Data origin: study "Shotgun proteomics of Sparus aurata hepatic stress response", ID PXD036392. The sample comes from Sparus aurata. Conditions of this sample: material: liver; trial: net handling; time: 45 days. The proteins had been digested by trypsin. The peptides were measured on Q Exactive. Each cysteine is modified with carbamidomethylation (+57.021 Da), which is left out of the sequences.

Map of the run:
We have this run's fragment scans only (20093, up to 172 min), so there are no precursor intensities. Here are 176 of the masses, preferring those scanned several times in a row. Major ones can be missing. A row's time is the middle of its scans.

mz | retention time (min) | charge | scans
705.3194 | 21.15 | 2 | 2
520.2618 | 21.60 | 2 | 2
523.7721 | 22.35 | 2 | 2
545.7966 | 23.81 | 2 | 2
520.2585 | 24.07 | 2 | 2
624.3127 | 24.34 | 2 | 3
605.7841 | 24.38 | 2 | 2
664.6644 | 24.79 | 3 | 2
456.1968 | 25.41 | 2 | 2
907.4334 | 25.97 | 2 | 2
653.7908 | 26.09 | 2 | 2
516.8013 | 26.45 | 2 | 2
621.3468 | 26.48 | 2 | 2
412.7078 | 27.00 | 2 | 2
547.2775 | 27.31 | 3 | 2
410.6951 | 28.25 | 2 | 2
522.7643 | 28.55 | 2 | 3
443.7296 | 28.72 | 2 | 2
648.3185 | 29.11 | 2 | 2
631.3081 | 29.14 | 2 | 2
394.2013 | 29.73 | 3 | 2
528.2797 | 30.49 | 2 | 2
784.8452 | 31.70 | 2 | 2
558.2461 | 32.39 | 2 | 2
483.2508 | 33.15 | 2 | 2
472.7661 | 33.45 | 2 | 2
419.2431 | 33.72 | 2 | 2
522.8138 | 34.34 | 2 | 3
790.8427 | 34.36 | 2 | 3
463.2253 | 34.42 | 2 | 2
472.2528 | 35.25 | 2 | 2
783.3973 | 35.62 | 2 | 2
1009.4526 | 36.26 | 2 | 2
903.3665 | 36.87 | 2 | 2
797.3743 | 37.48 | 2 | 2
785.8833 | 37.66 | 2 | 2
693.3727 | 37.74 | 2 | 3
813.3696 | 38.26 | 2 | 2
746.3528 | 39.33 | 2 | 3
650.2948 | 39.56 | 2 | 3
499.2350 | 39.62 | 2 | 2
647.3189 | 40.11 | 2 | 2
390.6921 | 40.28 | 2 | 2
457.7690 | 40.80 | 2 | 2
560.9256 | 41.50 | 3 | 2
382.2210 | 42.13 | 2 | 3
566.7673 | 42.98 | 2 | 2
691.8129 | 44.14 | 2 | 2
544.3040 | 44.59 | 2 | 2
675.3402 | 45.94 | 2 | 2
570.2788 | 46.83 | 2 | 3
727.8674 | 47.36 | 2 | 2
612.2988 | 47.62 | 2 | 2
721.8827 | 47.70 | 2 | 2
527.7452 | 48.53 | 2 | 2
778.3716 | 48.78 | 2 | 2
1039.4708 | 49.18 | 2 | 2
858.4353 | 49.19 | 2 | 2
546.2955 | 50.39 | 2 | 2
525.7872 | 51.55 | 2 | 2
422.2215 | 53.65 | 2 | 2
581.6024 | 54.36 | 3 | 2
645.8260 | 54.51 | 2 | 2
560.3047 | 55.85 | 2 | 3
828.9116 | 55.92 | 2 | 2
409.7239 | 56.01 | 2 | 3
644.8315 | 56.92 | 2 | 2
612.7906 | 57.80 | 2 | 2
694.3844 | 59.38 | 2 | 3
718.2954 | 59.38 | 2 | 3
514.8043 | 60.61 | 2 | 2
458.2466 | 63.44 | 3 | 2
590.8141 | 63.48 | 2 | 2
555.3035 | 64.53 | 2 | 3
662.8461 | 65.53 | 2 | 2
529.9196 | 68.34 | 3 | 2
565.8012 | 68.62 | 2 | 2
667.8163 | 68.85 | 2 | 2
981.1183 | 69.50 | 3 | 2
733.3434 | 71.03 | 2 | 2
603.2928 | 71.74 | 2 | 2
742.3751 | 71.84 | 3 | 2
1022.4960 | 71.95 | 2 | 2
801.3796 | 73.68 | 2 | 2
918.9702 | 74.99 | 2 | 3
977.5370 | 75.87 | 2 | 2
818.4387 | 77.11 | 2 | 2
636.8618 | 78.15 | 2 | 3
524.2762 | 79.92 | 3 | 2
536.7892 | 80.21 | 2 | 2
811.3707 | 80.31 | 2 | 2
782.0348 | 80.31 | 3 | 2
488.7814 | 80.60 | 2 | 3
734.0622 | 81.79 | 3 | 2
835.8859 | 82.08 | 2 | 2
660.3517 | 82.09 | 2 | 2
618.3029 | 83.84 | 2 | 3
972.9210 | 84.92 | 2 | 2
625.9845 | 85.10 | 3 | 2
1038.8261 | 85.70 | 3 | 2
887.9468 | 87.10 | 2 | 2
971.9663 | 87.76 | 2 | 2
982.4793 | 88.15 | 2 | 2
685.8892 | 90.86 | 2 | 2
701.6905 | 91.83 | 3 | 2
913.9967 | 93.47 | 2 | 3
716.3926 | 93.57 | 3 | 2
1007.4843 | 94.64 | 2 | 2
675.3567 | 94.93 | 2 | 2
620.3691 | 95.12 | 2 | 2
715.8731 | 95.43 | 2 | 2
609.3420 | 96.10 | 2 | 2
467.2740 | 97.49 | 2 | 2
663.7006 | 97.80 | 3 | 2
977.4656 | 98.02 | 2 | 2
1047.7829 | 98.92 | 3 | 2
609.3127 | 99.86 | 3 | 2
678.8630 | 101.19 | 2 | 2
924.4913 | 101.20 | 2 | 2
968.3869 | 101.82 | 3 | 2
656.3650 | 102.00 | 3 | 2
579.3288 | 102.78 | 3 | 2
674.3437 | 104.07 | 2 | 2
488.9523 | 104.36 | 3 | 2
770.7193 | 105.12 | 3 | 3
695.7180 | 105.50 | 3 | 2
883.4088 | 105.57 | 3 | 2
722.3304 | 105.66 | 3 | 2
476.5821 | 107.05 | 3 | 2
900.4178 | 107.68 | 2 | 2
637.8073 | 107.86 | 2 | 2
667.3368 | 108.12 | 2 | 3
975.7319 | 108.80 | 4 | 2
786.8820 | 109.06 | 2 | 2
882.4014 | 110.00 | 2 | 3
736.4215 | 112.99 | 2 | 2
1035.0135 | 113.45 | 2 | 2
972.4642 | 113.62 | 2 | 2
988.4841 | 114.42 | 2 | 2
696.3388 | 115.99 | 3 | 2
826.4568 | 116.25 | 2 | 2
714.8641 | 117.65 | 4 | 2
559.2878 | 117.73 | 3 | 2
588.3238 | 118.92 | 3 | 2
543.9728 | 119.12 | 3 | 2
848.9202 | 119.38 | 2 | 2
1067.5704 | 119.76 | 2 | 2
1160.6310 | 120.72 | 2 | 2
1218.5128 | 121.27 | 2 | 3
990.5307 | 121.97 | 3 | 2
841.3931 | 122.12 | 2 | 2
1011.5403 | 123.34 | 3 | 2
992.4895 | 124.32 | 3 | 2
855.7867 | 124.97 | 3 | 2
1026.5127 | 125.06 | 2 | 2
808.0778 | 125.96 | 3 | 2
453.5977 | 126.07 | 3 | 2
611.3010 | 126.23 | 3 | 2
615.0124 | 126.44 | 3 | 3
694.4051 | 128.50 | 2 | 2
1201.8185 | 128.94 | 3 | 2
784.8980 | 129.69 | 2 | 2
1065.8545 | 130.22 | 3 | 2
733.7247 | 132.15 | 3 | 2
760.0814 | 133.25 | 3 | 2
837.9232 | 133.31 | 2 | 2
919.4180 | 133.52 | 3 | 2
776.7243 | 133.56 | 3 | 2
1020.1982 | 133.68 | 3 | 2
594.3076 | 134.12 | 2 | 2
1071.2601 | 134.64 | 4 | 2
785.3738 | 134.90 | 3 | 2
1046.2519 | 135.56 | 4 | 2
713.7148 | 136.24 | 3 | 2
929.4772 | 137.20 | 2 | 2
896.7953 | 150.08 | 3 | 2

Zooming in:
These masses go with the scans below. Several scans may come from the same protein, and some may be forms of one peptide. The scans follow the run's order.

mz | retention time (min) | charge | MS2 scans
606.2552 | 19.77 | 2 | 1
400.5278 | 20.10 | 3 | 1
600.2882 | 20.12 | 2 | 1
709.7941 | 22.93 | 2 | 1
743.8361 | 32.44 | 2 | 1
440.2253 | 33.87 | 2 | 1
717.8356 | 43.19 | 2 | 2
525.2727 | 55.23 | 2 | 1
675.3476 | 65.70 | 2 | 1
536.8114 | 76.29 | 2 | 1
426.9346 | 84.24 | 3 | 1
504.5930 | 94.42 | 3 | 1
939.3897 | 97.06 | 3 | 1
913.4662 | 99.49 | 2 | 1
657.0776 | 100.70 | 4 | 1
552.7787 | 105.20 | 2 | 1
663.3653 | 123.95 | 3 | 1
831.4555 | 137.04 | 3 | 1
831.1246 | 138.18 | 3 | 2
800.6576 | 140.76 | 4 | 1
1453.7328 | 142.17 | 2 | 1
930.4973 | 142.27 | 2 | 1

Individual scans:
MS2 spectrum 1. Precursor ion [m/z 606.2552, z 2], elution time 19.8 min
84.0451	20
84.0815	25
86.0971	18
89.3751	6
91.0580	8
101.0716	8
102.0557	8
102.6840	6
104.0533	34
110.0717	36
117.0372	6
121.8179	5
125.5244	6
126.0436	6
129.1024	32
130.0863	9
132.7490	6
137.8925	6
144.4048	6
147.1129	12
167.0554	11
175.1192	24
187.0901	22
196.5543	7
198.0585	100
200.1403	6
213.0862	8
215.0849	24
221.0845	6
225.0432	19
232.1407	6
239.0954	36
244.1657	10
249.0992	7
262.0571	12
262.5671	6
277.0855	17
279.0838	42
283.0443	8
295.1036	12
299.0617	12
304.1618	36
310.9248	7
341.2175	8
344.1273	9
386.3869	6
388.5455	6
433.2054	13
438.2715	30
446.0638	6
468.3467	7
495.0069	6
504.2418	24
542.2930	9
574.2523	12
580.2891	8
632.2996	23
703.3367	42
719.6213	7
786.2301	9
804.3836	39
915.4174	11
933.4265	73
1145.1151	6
Peak assignments:
175.1192  y(1) +R
304.1618  y(2) +E
433.2054  y(3) +E
504.2418  y(4) +A
632.2996  y(5) +Q
703.3367  y(6) +A
804.3836  y(7) +T
933.4265  y(8) +E
279.0838  b(2) +MM[Oxidation]
915.4174  y(8)-H2O
215.0849  b(2)-CH4SO
344.1273  b(3)-CH4SO
574.2523  precursor-CH4SO(2+)
84.0451  imm. E-H2O
101.0716  imm. Q
102.0557  imm. E
104.0533  imm. M
Ranked matches: {"MM[Oxidation]ETAQAEER": "likely", "M[Oxidation]METAQAEER": "long shot"}
Same sequence; the site is what is uncertain.
Source protein: Ras-related protein Rab-21 (RAB21, A0A671WAL2)

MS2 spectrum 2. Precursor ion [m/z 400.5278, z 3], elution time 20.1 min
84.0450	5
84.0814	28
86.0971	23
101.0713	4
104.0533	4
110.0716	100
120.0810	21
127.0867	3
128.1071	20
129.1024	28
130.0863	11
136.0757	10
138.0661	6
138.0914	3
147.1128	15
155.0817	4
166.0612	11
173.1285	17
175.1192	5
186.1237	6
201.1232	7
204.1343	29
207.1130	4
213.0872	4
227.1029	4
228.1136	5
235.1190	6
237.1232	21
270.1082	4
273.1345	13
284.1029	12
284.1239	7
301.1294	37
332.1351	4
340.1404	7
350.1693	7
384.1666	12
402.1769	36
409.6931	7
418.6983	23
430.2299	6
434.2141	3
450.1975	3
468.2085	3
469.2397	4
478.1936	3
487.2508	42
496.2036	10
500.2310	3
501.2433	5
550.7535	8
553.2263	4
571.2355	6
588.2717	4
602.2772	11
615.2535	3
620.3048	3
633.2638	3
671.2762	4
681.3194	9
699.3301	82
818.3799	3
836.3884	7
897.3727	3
Peak assignments:
147.1128  y(1) +K
204.1343  y(2) +G
430.2299  y(4) +PE
487.2508  y(5) +G
602.2772  y(6) +D
699.3301  y(7) +P
350.1693  y(7)(2+)
836.3884  y(8) +H
418.6983  y(8)(2+)
500.2310  y(9)(2+) +Y
550.7535  y(10)(2+) +T
201.1232  b(2) +VT
501.2433  b(4) +YH
129.1024  y(1)-H2O
130.0863  y(1)-NH3
186.1237  y(2)-H2O
469.2397  y(5)-H2O
681.3194  y(7)-H2O
818.3799  y(8)-H2O
409.6931  y(8)-H2O(2+)
173.1285  a(2)
127.0867  internal GP-CO
155.0817  internal GP
213.0872  internal PD
227.1029  internal PE
235.1190  internal HP
270.1082  internal PDG
273.1345  internal YH-CO
284.1239  internal GPE
301.1294  internal YH
384.1666  internal TYH-H2O
402.1769  internal TYH
496.2036  internal PDGPE
553.2263  internal PDGPEG
84.0450  imm. E-H2O
84.0814  imm. K-NH3
110.0716  imm. H
136.0757  imm. Y
Ranked matches: {"VTYHPDGPEGK": "near certain"}
Source protein: Lysine--tRNA ligase (KARS1, A0A671XL88)

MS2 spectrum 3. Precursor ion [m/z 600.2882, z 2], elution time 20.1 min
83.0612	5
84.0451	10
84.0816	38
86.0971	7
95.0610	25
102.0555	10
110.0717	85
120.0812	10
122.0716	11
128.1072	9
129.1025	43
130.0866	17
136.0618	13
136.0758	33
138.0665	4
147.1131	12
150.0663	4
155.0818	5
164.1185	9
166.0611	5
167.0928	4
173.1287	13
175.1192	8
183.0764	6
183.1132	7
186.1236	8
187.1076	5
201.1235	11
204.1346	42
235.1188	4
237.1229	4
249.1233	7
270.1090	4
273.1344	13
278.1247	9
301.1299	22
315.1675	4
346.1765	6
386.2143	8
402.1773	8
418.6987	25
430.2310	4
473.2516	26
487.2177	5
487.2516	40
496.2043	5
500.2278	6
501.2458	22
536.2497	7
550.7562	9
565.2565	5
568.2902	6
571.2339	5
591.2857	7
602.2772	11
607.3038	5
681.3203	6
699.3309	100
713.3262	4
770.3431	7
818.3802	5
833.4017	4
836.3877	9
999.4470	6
The same neutral mass as scan 2, in a different charge state and at about the same time. Recurring here: scan 2's y(4), y(5), y(6), y(7), y(8), y(8)(2+), y(9)(2+) and y(10)(2+).
Peak assignments:
147.1131  y(1) +K
204.1346  y(2) +G
430.2310  y(4) +PE
487.2516  y(5) +G
602.2772  y(6) +D
699.3309  y(7) +P
836.3877  y(8) +H
418.6987  y(8)(2+)
999.4470  y(9) +Y
500.2278  y(9)(2+)
550.7562  y(10)(2+) +T
201.1235  b(2) +VT
501.2458  b(4) +YH
713.3262  b(6) +PD
770.3431  b(7) +G
129.1025  y(1)-H2O
130.0866  y(1)-NH3
186.1236  y(2)-H2O
187.1076  y(2)-NH3
315.1675  y(3)-H2O
681.3203  y(7)-H2O
818.3802  y(8)-H2O
183.1132  b(2)-H2O
346.1765  b(3)-H2O
173.1287  a(2)
473.2516  a(4)
591.2857  precursor-H2O(2+)
155.0818  internal GP
235.1188  internal HP
270.1090  internal PDG
273.1344  internal YH-CO
301.1299  internal YH
402.1773  internal TYH
496.2043  internal PDGPE
84.0451  imm. E-H2O
84.0816  imm. K-NH3
102.0555  imm. E
110.0717  imm. H
136.0758  imm. Y
Ranked matches: {"VTYHPDGPEGK": "near certain"}
Source protein: Lysine--tRNA ligase (KARS1, A0A671XL88)

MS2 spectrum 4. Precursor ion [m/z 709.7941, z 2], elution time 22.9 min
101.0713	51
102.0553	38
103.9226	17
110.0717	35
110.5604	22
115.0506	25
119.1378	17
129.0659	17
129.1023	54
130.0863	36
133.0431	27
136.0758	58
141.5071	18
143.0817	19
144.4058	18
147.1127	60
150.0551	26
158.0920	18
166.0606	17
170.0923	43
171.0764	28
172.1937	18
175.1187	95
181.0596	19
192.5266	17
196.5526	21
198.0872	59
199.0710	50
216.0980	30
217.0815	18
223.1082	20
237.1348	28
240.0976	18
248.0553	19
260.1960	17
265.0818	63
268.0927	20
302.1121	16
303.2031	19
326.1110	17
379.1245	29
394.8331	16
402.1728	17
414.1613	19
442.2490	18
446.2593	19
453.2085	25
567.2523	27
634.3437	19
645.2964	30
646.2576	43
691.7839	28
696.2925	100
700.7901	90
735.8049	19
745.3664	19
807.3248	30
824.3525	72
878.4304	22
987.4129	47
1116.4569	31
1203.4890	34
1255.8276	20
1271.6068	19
Peak assignments:
175.1187  y(1) +R
453.2085  y(3) +YD
567.2523  y(4) +N
696.2925  y(5) +E
824.3525  y(6) +Q
987.4129  y(7) +Y
1116.4569  y(8) +E
1203.4890  y(9) +S
216.0980  b(2) +QS
158.0920  y(1)-NH3
807.3248  y(6)-NH3
198.0872  b(2)-H2O
199.0710  b(2)-NH3
414.1613  b(4)-H2O
101.0713  a(1)
700.7901  precursor-H2O(2+)
217.0815  internal SE
102.0553  imm. E
136.0758  imm. Y
Ranked matches: {"QSSEYQENYDR": "near certain"}
Source protein: Methylcrotonoyl-CoA carboxylase beta chain, mitochondrial (MCCC2, A0A671XJV2)

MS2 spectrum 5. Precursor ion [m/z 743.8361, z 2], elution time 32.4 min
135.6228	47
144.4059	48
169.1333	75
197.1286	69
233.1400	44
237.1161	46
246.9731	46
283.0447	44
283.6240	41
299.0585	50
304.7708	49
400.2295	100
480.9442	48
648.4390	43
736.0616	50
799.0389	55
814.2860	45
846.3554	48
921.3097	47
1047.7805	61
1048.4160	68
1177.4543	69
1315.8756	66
Peak assignments:
400.2295  y(4)
846.3554  y(8)
1048.4160  y(10) +SD
1177.4543  y(11) +E
Ranked matches: {"IPVESDTDDDGAPR": "very likely"}
Source protein: 60S ribosomal export protein NMD3 (NMD3, A0A671UWE6)

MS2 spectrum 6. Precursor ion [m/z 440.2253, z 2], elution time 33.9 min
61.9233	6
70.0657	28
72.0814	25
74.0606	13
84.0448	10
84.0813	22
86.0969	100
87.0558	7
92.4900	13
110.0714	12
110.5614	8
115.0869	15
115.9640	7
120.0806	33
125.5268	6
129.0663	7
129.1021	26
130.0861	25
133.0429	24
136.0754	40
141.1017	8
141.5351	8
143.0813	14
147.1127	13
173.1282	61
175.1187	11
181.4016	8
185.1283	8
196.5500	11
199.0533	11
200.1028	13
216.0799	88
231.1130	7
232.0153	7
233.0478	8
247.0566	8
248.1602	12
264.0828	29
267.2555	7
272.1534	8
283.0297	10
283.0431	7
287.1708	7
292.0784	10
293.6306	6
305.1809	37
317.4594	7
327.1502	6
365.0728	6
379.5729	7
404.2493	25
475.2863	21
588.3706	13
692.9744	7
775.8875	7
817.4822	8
Peak assignments:
147.1127  y(1) +K
248.1602  y(2) +T
305.1809  y(3) +G
404.2493  y(4) +V
475.2863  y(5) +A
588.3706  y(6) +I
292.0784  b(2) +CM
129.1021  y(1)-H2O
130.0861  y(1)-NH3
287.1708  y(3)-H2O
133.0429  a(1)
264.0828  a(2)
72.0814  imm. V
74.0606  imm. T
84.0813  imm. K-NH3
86.0969  imm. L/I
Ranked matches: {"CMIAVGTK": "near certain"}
Source protein: Uncharacterized oxidoreductase YjmC-like (LOC115587339, A0A671UD72)

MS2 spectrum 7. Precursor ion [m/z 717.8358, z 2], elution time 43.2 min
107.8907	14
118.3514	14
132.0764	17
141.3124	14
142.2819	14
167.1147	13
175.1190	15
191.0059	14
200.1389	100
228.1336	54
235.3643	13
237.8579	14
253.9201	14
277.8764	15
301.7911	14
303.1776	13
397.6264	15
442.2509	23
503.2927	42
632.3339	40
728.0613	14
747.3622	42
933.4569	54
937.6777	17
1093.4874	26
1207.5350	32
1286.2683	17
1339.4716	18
Peak assignments:
175.1190  y(1) +R
303.1776  y(2) +Q
503.2927  y(4) +SL
632.3339  y(5) +E
747.3622  y(6) +D
933.4569  y(8) +SV
1093.4874  y(9) +C
1207.5350  y(10) +N
228.1336  b(2) +NI
200.1389  a(2)
Ranked matches: {"NINCSVDESLQR": "near certain"}
Source protein: hydroxymethylglutaryl-CoA lyase (HMGCL, A0A671W7H6)

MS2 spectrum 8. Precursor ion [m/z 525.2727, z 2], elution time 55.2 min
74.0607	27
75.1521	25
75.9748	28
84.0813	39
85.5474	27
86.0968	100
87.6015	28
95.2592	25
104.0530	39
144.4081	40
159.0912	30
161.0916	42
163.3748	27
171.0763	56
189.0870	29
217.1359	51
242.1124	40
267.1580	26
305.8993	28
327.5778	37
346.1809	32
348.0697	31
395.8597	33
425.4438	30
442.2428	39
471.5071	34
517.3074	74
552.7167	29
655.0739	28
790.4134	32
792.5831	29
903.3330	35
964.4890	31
Peak assignments:
517.3074  y(5)
790.4134  y(7) +SW
189.0870  b(2) +TS
171.0763  b(2)-H2O
242.1124  b(3)-H2O
74.0607  a(1)
161.0916  a(2)
86.0968  imm. L/I
159.0912  imm. W
Ranked matches: {"TSASWSALAR": "very likely"}
Source protein: Sodium/potassium-transporting ATPase subunit alpha (ATP1A1, A0A671YXN3)

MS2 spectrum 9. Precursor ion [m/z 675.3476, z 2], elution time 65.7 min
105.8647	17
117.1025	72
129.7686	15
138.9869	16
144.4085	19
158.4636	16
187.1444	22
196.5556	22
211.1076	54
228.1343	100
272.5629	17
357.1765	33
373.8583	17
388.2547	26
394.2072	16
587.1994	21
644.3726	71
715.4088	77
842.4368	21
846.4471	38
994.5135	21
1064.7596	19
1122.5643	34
Peak assignments:
388.2547  y(4)
644.3726  y(7) +GAQ
715.4088  y(8) +A
846.4471  y(9) +M
1122.5643  y(11) +EF
228.1343  b(2) +VQ
357.1765  b(3) +E
211.1076  b(2)-NH3
Ranked matches: {"VQEFMAGAQGALK": "near certain"}
Source protein: Translationally-controlled tumor protein homolog (TPT1, A0A671WRH3)

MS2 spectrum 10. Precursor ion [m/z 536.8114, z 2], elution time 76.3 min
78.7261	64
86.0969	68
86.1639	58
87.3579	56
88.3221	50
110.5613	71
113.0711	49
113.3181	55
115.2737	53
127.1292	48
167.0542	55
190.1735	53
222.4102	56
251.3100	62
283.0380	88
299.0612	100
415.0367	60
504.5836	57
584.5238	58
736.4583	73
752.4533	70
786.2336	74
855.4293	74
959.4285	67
Peak assignments:
736.4583  y(6)
86.0969  imm. L/I
Ranked matches: {"[Gln->pyro-Glu]-QPQLYKKGK": "long shot"}
Source protein: KIAA0232 (KIAA0232, A0A671XP69), if the peptide is right

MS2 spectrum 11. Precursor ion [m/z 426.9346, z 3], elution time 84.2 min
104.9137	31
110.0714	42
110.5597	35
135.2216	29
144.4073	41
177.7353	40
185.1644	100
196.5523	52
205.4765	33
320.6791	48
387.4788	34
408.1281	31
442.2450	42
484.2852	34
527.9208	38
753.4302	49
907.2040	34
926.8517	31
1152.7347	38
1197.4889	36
Peak assignments:
320.6791  y(5)(2+)
753.4302  y(6) +L
484.2852  y(8)(2+) +TL
185.1644  a(2)
110.0714  imm. H
Ranked matches: {"VLVTLLHSLQR": "very likely"}
Source protein: Acetyl-CoA acetyltransferase 2 (ACAT2, A0A671V261)

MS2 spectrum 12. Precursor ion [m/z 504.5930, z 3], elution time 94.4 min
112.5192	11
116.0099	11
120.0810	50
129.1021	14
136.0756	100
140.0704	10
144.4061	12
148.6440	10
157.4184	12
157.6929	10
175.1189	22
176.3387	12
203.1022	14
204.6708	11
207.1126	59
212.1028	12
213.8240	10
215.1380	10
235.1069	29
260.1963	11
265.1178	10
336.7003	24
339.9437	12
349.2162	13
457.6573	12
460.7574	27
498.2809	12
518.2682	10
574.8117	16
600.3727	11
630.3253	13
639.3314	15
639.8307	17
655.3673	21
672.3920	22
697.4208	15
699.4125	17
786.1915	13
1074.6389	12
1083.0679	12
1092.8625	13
Peak assignments:
175.1189  y(1) +R
672.3920  y(5)
336.7003  y(5)(2+)
460.7574  y(7)(2+) +FT
518.2682  y(8)(2+) +D
574.8117  y(9)(2+) +I
639.3314  y(10)(2+) +E
235.1069  b(2) +AY
655.3673  y(5)-NH3
630.3253  y(10)-H2O(2+)
207.1126  a(2)
498.2809  internal PPFR
120.0810  imm. F
136.0756  imm. Y
639.8307  y(10)(2+) 13C
Ranked matches: {"AYEIDFTPPFRR": "near certain"}
Source protein: Lysine--tRNA ligase (KARS1, A0A671XL88)

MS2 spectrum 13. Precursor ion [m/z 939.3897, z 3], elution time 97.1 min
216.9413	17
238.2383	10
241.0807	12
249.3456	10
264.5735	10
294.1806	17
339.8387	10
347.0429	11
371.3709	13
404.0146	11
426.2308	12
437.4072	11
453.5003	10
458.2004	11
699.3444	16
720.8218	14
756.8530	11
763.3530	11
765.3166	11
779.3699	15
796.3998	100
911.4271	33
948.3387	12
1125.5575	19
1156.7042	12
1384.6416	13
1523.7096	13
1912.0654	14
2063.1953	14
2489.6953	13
Peak assignments:
294.1806  y(2) +FK
699.3444  y(5) +NQY
796.3998  y(6) +P
911.4271  y(7) +D
1125.5575  y(9) +TL
779.3699  y(6)-NH3
Ranked matches: {"ESNDQGAQQACEDEETLDPNQYFK": "toss-up"}
Source protein: Lysine--tRNA ligase (KARS1, A0A671XL88), if the peptide is right

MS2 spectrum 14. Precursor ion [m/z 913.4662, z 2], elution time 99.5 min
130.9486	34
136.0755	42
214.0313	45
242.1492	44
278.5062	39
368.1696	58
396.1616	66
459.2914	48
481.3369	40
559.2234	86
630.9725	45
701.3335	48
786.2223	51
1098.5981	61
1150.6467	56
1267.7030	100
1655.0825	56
Peak assignments:
459.2914  y(4)
1267.7030  y(12)
396.1616  b(4)
559.2234  b(5) +Y
368.1696  a(4)
242.1492  internal GIA
136.0755  imm. Y
Ranked matches: {"GSNHYGIAGYYALQALK": "toss-up"}
Source protein: Uncharacterized oxidoreductase YjmC-like (LOC115587339, A0A671UD72), if the peptide is right

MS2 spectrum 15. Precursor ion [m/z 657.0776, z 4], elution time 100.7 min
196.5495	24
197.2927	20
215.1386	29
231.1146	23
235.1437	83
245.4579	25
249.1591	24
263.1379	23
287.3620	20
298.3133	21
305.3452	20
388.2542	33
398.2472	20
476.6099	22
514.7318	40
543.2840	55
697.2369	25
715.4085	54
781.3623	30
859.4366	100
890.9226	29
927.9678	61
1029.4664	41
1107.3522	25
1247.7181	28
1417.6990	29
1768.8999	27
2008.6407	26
Peak assignments:
388.2542  y(4)
715.4085  y(8)
859.4366  y(16)(2+)
927.9678  y(17)(2+) +H
263.1379  b(2) +VY
235.1437  a(2)
Ranked matches: {"VYLEEHHPDRVQEFMAGAQGALK": "toss-up"}
Source protein: Translationally-controlled tumor protein homolog (TPT1, A0A671WRH3), if the peptide is right

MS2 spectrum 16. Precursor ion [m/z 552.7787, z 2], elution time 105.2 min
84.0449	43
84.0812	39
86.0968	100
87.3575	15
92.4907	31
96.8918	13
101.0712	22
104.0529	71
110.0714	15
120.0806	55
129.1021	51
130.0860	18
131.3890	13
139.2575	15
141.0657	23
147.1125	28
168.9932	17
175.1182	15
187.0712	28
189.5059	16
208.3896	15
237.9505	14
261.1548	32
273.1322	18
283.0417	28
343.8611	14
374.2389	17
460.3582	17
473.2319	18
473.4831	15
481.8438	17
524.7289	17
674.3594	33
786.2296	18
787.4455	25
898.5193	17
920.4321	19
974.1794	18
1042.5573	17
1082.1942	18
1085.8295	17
Peak assignments:
147.1125  y(1) +K
261.1548  y(2) +N
374.2389  y(3) +L
674.3594  y(5) +NW
787.4455  y(6) +L
187.0712  b(2) +AD
129.1021  y(1)-H2O
130.0860  y(1)-NH3
84.0812  imm. K-NH3
86.0968  imm. L/I
104.0529  imm. M
Ranked matches: {"ADMLNWLNK": "near certain"}
Source protein: Carboxymethylenebutenolidase homolog (CMBL, A0A671XEN8)

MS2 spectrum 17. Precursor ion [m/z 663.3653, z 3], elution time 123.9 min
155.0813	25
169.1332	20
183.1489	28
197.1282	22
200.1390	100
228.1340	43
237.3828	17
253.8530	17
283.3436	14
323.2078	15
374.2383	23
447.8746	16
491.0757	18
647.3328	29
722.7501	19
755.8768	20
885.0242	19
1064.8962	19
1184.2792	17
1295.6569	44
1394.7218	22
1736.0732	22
Peak assignments:
1295.6569  y(11)
1394.7218  y(12) +V
228.1340  b(2) +NL
323.2078  b(3)-H2O
200.1390  a(2)
Ranked matches: {"NLLGPVVGNFCMNLAIKK": "toss-up"}
Source protein: Uncharacterized oxidoreductase YjmC-like (LOC115587339, A0A671UD72), if the peptide is right

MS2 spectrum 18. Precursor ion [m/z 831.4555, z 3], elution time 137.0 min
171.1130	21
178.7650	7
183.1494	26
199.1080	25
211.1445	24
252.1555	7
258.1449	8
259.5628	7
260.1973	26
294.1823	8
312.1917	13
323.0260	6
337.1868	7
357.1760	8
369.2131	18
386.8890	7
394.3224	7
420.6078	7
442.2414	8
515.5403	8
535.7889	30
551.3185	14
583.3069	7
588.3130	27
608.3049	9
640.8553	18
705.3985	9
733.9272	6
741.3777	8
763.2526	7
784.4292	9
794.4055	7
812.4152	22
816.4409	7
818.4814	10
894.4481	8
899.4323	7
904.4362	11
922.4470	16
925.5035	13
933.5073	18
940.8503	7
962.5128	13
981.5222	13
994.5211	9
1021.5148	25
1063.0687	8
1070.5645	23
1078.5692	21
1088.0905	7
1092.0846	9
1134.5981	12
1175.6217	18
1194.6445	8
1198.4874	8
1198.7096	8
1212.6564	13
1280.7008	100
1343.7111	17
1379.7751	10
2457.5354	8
Peak assignments:
260.1973  y(2) +IK
705.3985  y(6)
818.4814  y(7) +L
933.5073  y(8) +D
1070.5645  y(9) +H
535.7889  y(9)(2+)
1280.7008  y(11) +PL
640.8553  y(11)(2+)
1379.7751  y(12) +V
784.4292  y(14)(2+) +ST
962.5128  y(18)(2+)
199.1080  b(2) +TP
312.1917  b(3) +I
369.2131  b(4) +G
741.3777  b(8)
812.4152  b(9) +A
925.5035  b(10) +L
1212.6564  b(13) +STV
294.1823  b(3)-H2O
551.3185  b(6)-H2O
794.4055  b(9)-H2O
994.5211  b(11)-H2O
1194.6445  b(13)-H2O
171.1130  a(2)
183.1494  internal PI-CO
211.1445  internal PI
258.1449  internal IGS
357.1760  internal LN[Deamidated]GA
583.3069  internal PIGSLN[Deamidated]
Ranked matches: {"TPIGSLN[Deamidated]GALSTVPLHDLCSVVIK": "very likely"}
Source protein: Acetyl-CoA acetyltransferase 2 (ACAT2, A0A671V261)

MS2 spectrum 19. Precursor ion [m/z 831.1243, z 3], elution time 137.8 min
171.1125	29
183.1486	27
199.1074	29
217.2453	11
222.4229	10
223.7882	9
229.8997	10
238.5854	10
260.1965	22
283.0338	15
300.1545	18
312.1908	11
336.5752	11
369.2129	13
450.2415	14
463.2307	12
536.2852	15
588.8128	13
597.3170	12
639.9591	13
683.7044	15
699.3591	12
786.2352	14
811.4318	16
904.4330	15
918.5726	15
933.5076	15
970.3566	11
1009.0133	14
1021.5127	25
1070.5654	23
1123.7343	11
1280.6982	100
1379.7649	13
Relative to scan 18, this peptide measures about 0.99 Da lighter. Recurring here: scan 18's b(2), b(3), b(4), y(2), y(8), y(9), y(11) and y(12). Shifted by that mass: that scan's b(9) to 811.4318.
Peak assignments:
260.1965  y(2) +IK
933.5076  y(8)
1070.5654  y(9) +H
1280.6982  y(11) +PL
1379.7649  y(12) +V
199.1074  b(2) +TP
312.1908  b(3) +I
369.2129  b(4) +G
811.4318  b(9)
1009.0133  b(20)-NH3(2+)
171.1125  a(2)
463.2307  internal PLHD
Ranked matches: {"TPIGSLNGALSTVPLHDLCSVVIK": "very likely"}
Source protein: Acetyl-CoA acetyltransferase 2 (ACAT2, A0A671V261)

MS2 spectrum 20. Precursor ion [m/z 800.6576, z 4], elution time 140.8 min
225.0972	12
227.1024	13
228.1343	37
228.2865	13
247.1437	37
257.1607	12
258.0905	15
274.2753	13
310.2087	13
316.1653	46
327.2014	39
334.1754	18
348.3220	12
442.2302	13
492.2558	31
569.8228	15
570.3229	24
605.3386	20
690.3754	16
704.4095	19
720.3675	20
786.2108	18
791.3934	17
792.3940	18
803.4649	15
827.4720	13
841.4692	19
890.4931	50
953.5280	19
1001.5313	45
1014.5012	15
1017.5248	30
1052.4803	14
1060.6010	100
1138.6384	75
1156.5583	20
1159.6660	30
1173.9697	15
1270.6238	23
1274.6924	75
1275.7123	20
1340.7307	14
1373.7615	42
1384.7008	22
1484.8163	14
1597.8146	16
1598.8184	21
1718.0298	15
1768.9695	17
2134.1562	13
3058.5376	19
Peak assignments:
492.2558  y(4)
605.3386  y(5) +L
704.4095  y(6) +V
841.4692  y(7) +H
1138.6384  y(10) +PLS
569.8228  y(10)(2+)
1340.7307  y(12) +TT
1597.8146  y(14) +PC
247.1437  b(2) +VF
334.1754  b(3) +S
316.1653  b(3)-H2O
1598.8184  y(14) 13C
Ranked matches: {"VFSLPEVSHAVTTSFPCTTPLSHVLGPYR": "very likely"}
Source protein: Testis expressed 264, ER-phagy receptor a (TEX264, A0A671UEX4)

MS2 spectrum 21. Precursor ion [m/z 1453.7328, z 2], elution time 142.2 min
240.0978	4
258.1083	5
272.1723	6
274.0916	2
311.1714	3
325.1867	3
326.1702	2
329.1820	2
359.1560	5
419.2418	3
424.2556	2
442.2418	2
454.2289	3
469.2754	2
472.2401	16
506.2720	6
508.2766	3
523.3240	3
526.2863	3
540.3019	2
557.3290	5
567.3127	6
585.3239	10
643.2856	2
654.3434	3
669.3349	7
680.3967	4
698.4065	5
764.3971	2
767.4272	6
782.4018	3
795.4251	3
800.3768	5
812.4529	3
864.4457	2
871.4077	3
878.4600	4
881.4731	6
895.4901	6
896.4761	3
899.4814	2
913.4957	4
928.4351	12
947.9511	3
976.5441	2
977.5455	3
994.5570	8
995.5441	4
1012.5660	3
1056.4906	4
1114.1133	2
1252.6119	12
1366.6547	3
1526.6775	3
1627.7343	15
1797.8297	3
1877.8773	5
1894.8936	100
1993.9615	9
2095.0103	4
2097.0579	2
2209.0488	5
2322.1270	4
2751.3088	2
Peak assignments:
272.1723  y(2) +PR
419.2418  y(3) +F
506.2720  y(4) +S
669.3349  y(5) +Y
800.3768  y(6) +M
871.4077  y(7) +A
928.4351  y(8) +G
1056.4906  y(9) +Q
1252.6119  y(11) +PV
1366.6547  y(12) +N
1526.6775  y(13) +C
1627.7343  y(14) +T
1797.8297  y(16) +GI
1894.8936  y(17) +P
947.9511  y(17)(2+)
1993.9615  y(18) +V
2095.0103  y(19) +T
2209.0488  y(20) +N
2322.1270  y(21) +L
472.2401  b(4)
585.3239  b(5) +I
698.4065  b(6) +L
812.4529  b(7) +N
913.4957  b(8) +T
1012.5660  b(9) +V
1877.8773  y(17)-NH3
326.1702  b(3)-H2O
454.2289  b(4)-H2O
567.3127  b(5)-H2O
680.3967  b(6)-H2O
795.4251  b(7)-NH3
895.4901  b(8)-H2O
896.4761  b(8)-NH3
994.5570  b(9)-H2O
995.5441  b(9)-NH3
557.3290  a(5)
240.0978  internal EQ-H2O
258.1083  internal EQ
311.1714  internal NPV
325.1867  internal PVQ
329.1820  internal LNT
359.1560  internal TEQ
469.2754  internal QILN
643.2856  internal PGITCN
Ranked matches: {"LTEQILNTVPGITCNPVQGAMYSFPR": "near certain"}
Source protein: alanine transaminase (B6A7X7)

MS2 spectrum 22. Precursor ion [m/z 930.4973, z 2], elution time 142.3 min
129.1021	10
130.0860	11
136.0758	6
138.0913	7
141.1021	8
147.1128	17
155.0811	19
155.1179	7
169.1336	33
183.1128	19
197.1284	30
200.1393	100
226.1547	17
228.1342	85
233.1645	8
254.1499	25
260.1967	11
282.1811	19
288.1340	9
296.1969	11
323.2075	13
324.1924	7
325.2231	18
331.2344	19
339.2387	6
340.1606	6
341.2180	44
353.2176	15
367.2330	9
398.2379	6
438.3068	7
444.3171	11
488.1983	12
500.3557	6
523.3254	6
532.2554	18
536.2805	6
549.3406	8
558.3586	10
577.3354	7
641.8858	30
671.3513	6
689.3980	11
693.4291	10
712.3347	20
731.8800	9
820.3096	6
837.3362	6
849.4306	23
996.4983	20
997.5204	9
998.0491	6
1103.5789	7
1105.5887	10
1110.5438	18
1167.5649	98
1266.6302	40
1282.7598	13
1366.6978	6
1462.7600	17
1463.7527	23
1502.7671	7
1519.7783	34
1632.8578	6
Peak assignments:
147.1128  y(1) +K
260.1967  y(2) +I
331.2344  y(3) +A
444.3171  y(4) +L
558.3586  y(5) +N
689.3980  y(6) +M
849.4306  y(7) +C
996.4983  y(8) +F
1110.5438  y(9) +N
1167.5649  y(10) +G
1266.6302  y(11) +V
1462.7600  y(13) +PV
731.8800  y(13)(2+)
1519.7783  y(14) +G
1632.8578  y(15) +L
228.1342  b(2) +NL
341.2180  b(3) +L
398.2379  b(4) +G
693.4291  b(7) +PVV
129.1021  y(1)-H2O
130.0860  y(1)-NH3
323.2075  b(3)-H2O
324.1924  b(3)-NH3
577.3354  b(6)-NH3
200.1393  a(2)
155.0811  internal GP
169.1336  internal PV-CO
197.1284  internal PV
254.1499  internal GPV
296.1969  internal PVV
353.2176  internal GPVV
367.2330  internal LGPV
1463.7527  y(13) 13C
Ranked matches: {"NLLGPVVGNFCMNLAIK": "near certain"}
Source protein: Uncharacterized oxidoreductase YjmC-like (LOC115587339, A0A671UD72)

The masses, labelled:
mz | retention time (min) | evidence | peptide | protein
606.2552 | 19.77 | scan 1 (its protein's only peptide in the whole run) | MM[Oxidation]ETAQAEER (site uncertain) | RAB21 (rests on one peptide)
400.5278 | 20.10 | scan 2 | VTYHPDGPEGK | KARS1
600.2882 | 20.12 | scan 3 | VTYHPDGPEGK | KARS1
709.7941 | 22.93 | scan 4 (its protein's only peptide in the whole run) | QSSEYQENYDR | MCCC2 (rests on one peptide)
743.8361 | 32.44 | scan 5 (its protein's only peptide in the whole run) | IPVESDTDDDGAPR | NMD3 (rests on one peptide)
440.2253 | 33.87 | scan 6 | CMIAVGTK | Uncharacterized oxidoreductase YjmC-like (A0A671UD72)
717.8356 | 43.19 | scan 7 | NINCSVDESLQR | HMGCL
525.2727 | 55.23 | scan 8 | TSASWSALAR | ATP1A1
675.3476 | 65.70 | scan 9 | VQEFMAGAQGALK | TPT1
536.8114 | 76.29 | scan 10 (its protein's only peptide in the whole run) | [Gln->pyro-Glu]-QPQLYKKGK (only a guess) | KIAA0232 (A0A671XP69), if the peptide is right (rests on one peptide)
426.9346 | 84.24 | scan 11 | VLVTLLHSLQR | ACAT2
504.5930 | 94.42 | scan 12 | AYEIDFTPPFRR | KARS1
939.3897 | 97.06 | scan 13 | ESNDQGAQQACEDEETLDPNQYFK (uncertain) | KARS1, if the peptide is right
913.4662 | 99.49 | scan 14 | GSNHYGIAGYYALQALK (uncertain) | Uncharacterized oxidoreductase YjmC-like (A0A671UD72), if the peptide is right
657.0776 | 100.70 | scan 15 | VYLEEHHPDRVQEFMAGAQGALK (uncertain) | TPT1, if the peptide is right
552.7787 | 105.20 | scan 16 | ADMLNWLNK | CMBL
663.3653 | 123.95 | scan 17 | NLLGPVVGNFCMNLAIKK (uncertain) | Uncharacterized oxidoreductase YjmC-like (A0A671UD72), if the peptide is right
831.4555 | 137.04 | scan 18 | TPIGSLN[Deamidated]GALSTVPLHDLCSVVIK | ACAT2
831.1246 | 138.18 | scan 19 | TPIGSLNGALSTVPLHDLCSVVIK | ACAT2
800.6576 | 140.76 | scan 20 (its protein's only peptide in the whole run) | VFSLPEVSHAVTTSFPCTTPLSHVLGPYR | TEX264 (rests on one peptide)
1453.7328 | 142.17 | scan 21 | LTEQILNTVPGITCNPVQGAMYSFPR | alanine transaminase (B6A7X7)
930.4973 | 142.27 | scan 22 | NLLGPVVGNFCMNLAIK | Uncharacterized oxidoreductase YjmC-like (A0A671UD72)

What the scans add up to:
- Scans 2, 3 and 12: 2 peptides of Lysine--tRNA ligase (KARS1, A0A671XL88). These scans cover residues 359-381 of its 577 residues. Scan 13 may belong here too.
- Scans 6 and 22: 2 peptides of Uncharacterized oxidoreductase YjmC-like (LOC115587339, A0A671UD72). These scans cover residues 18-25 and 86-102 of its 362 residues. Scans 14 and 17 may belong here too.
- Scans 11, 18 and 19: 2 peptides of Acetyl-CoA acetyltransferase 2 (ACAT2, A0A671V261). These scans cover residues 18-41 and 364-374 of its 399 residues.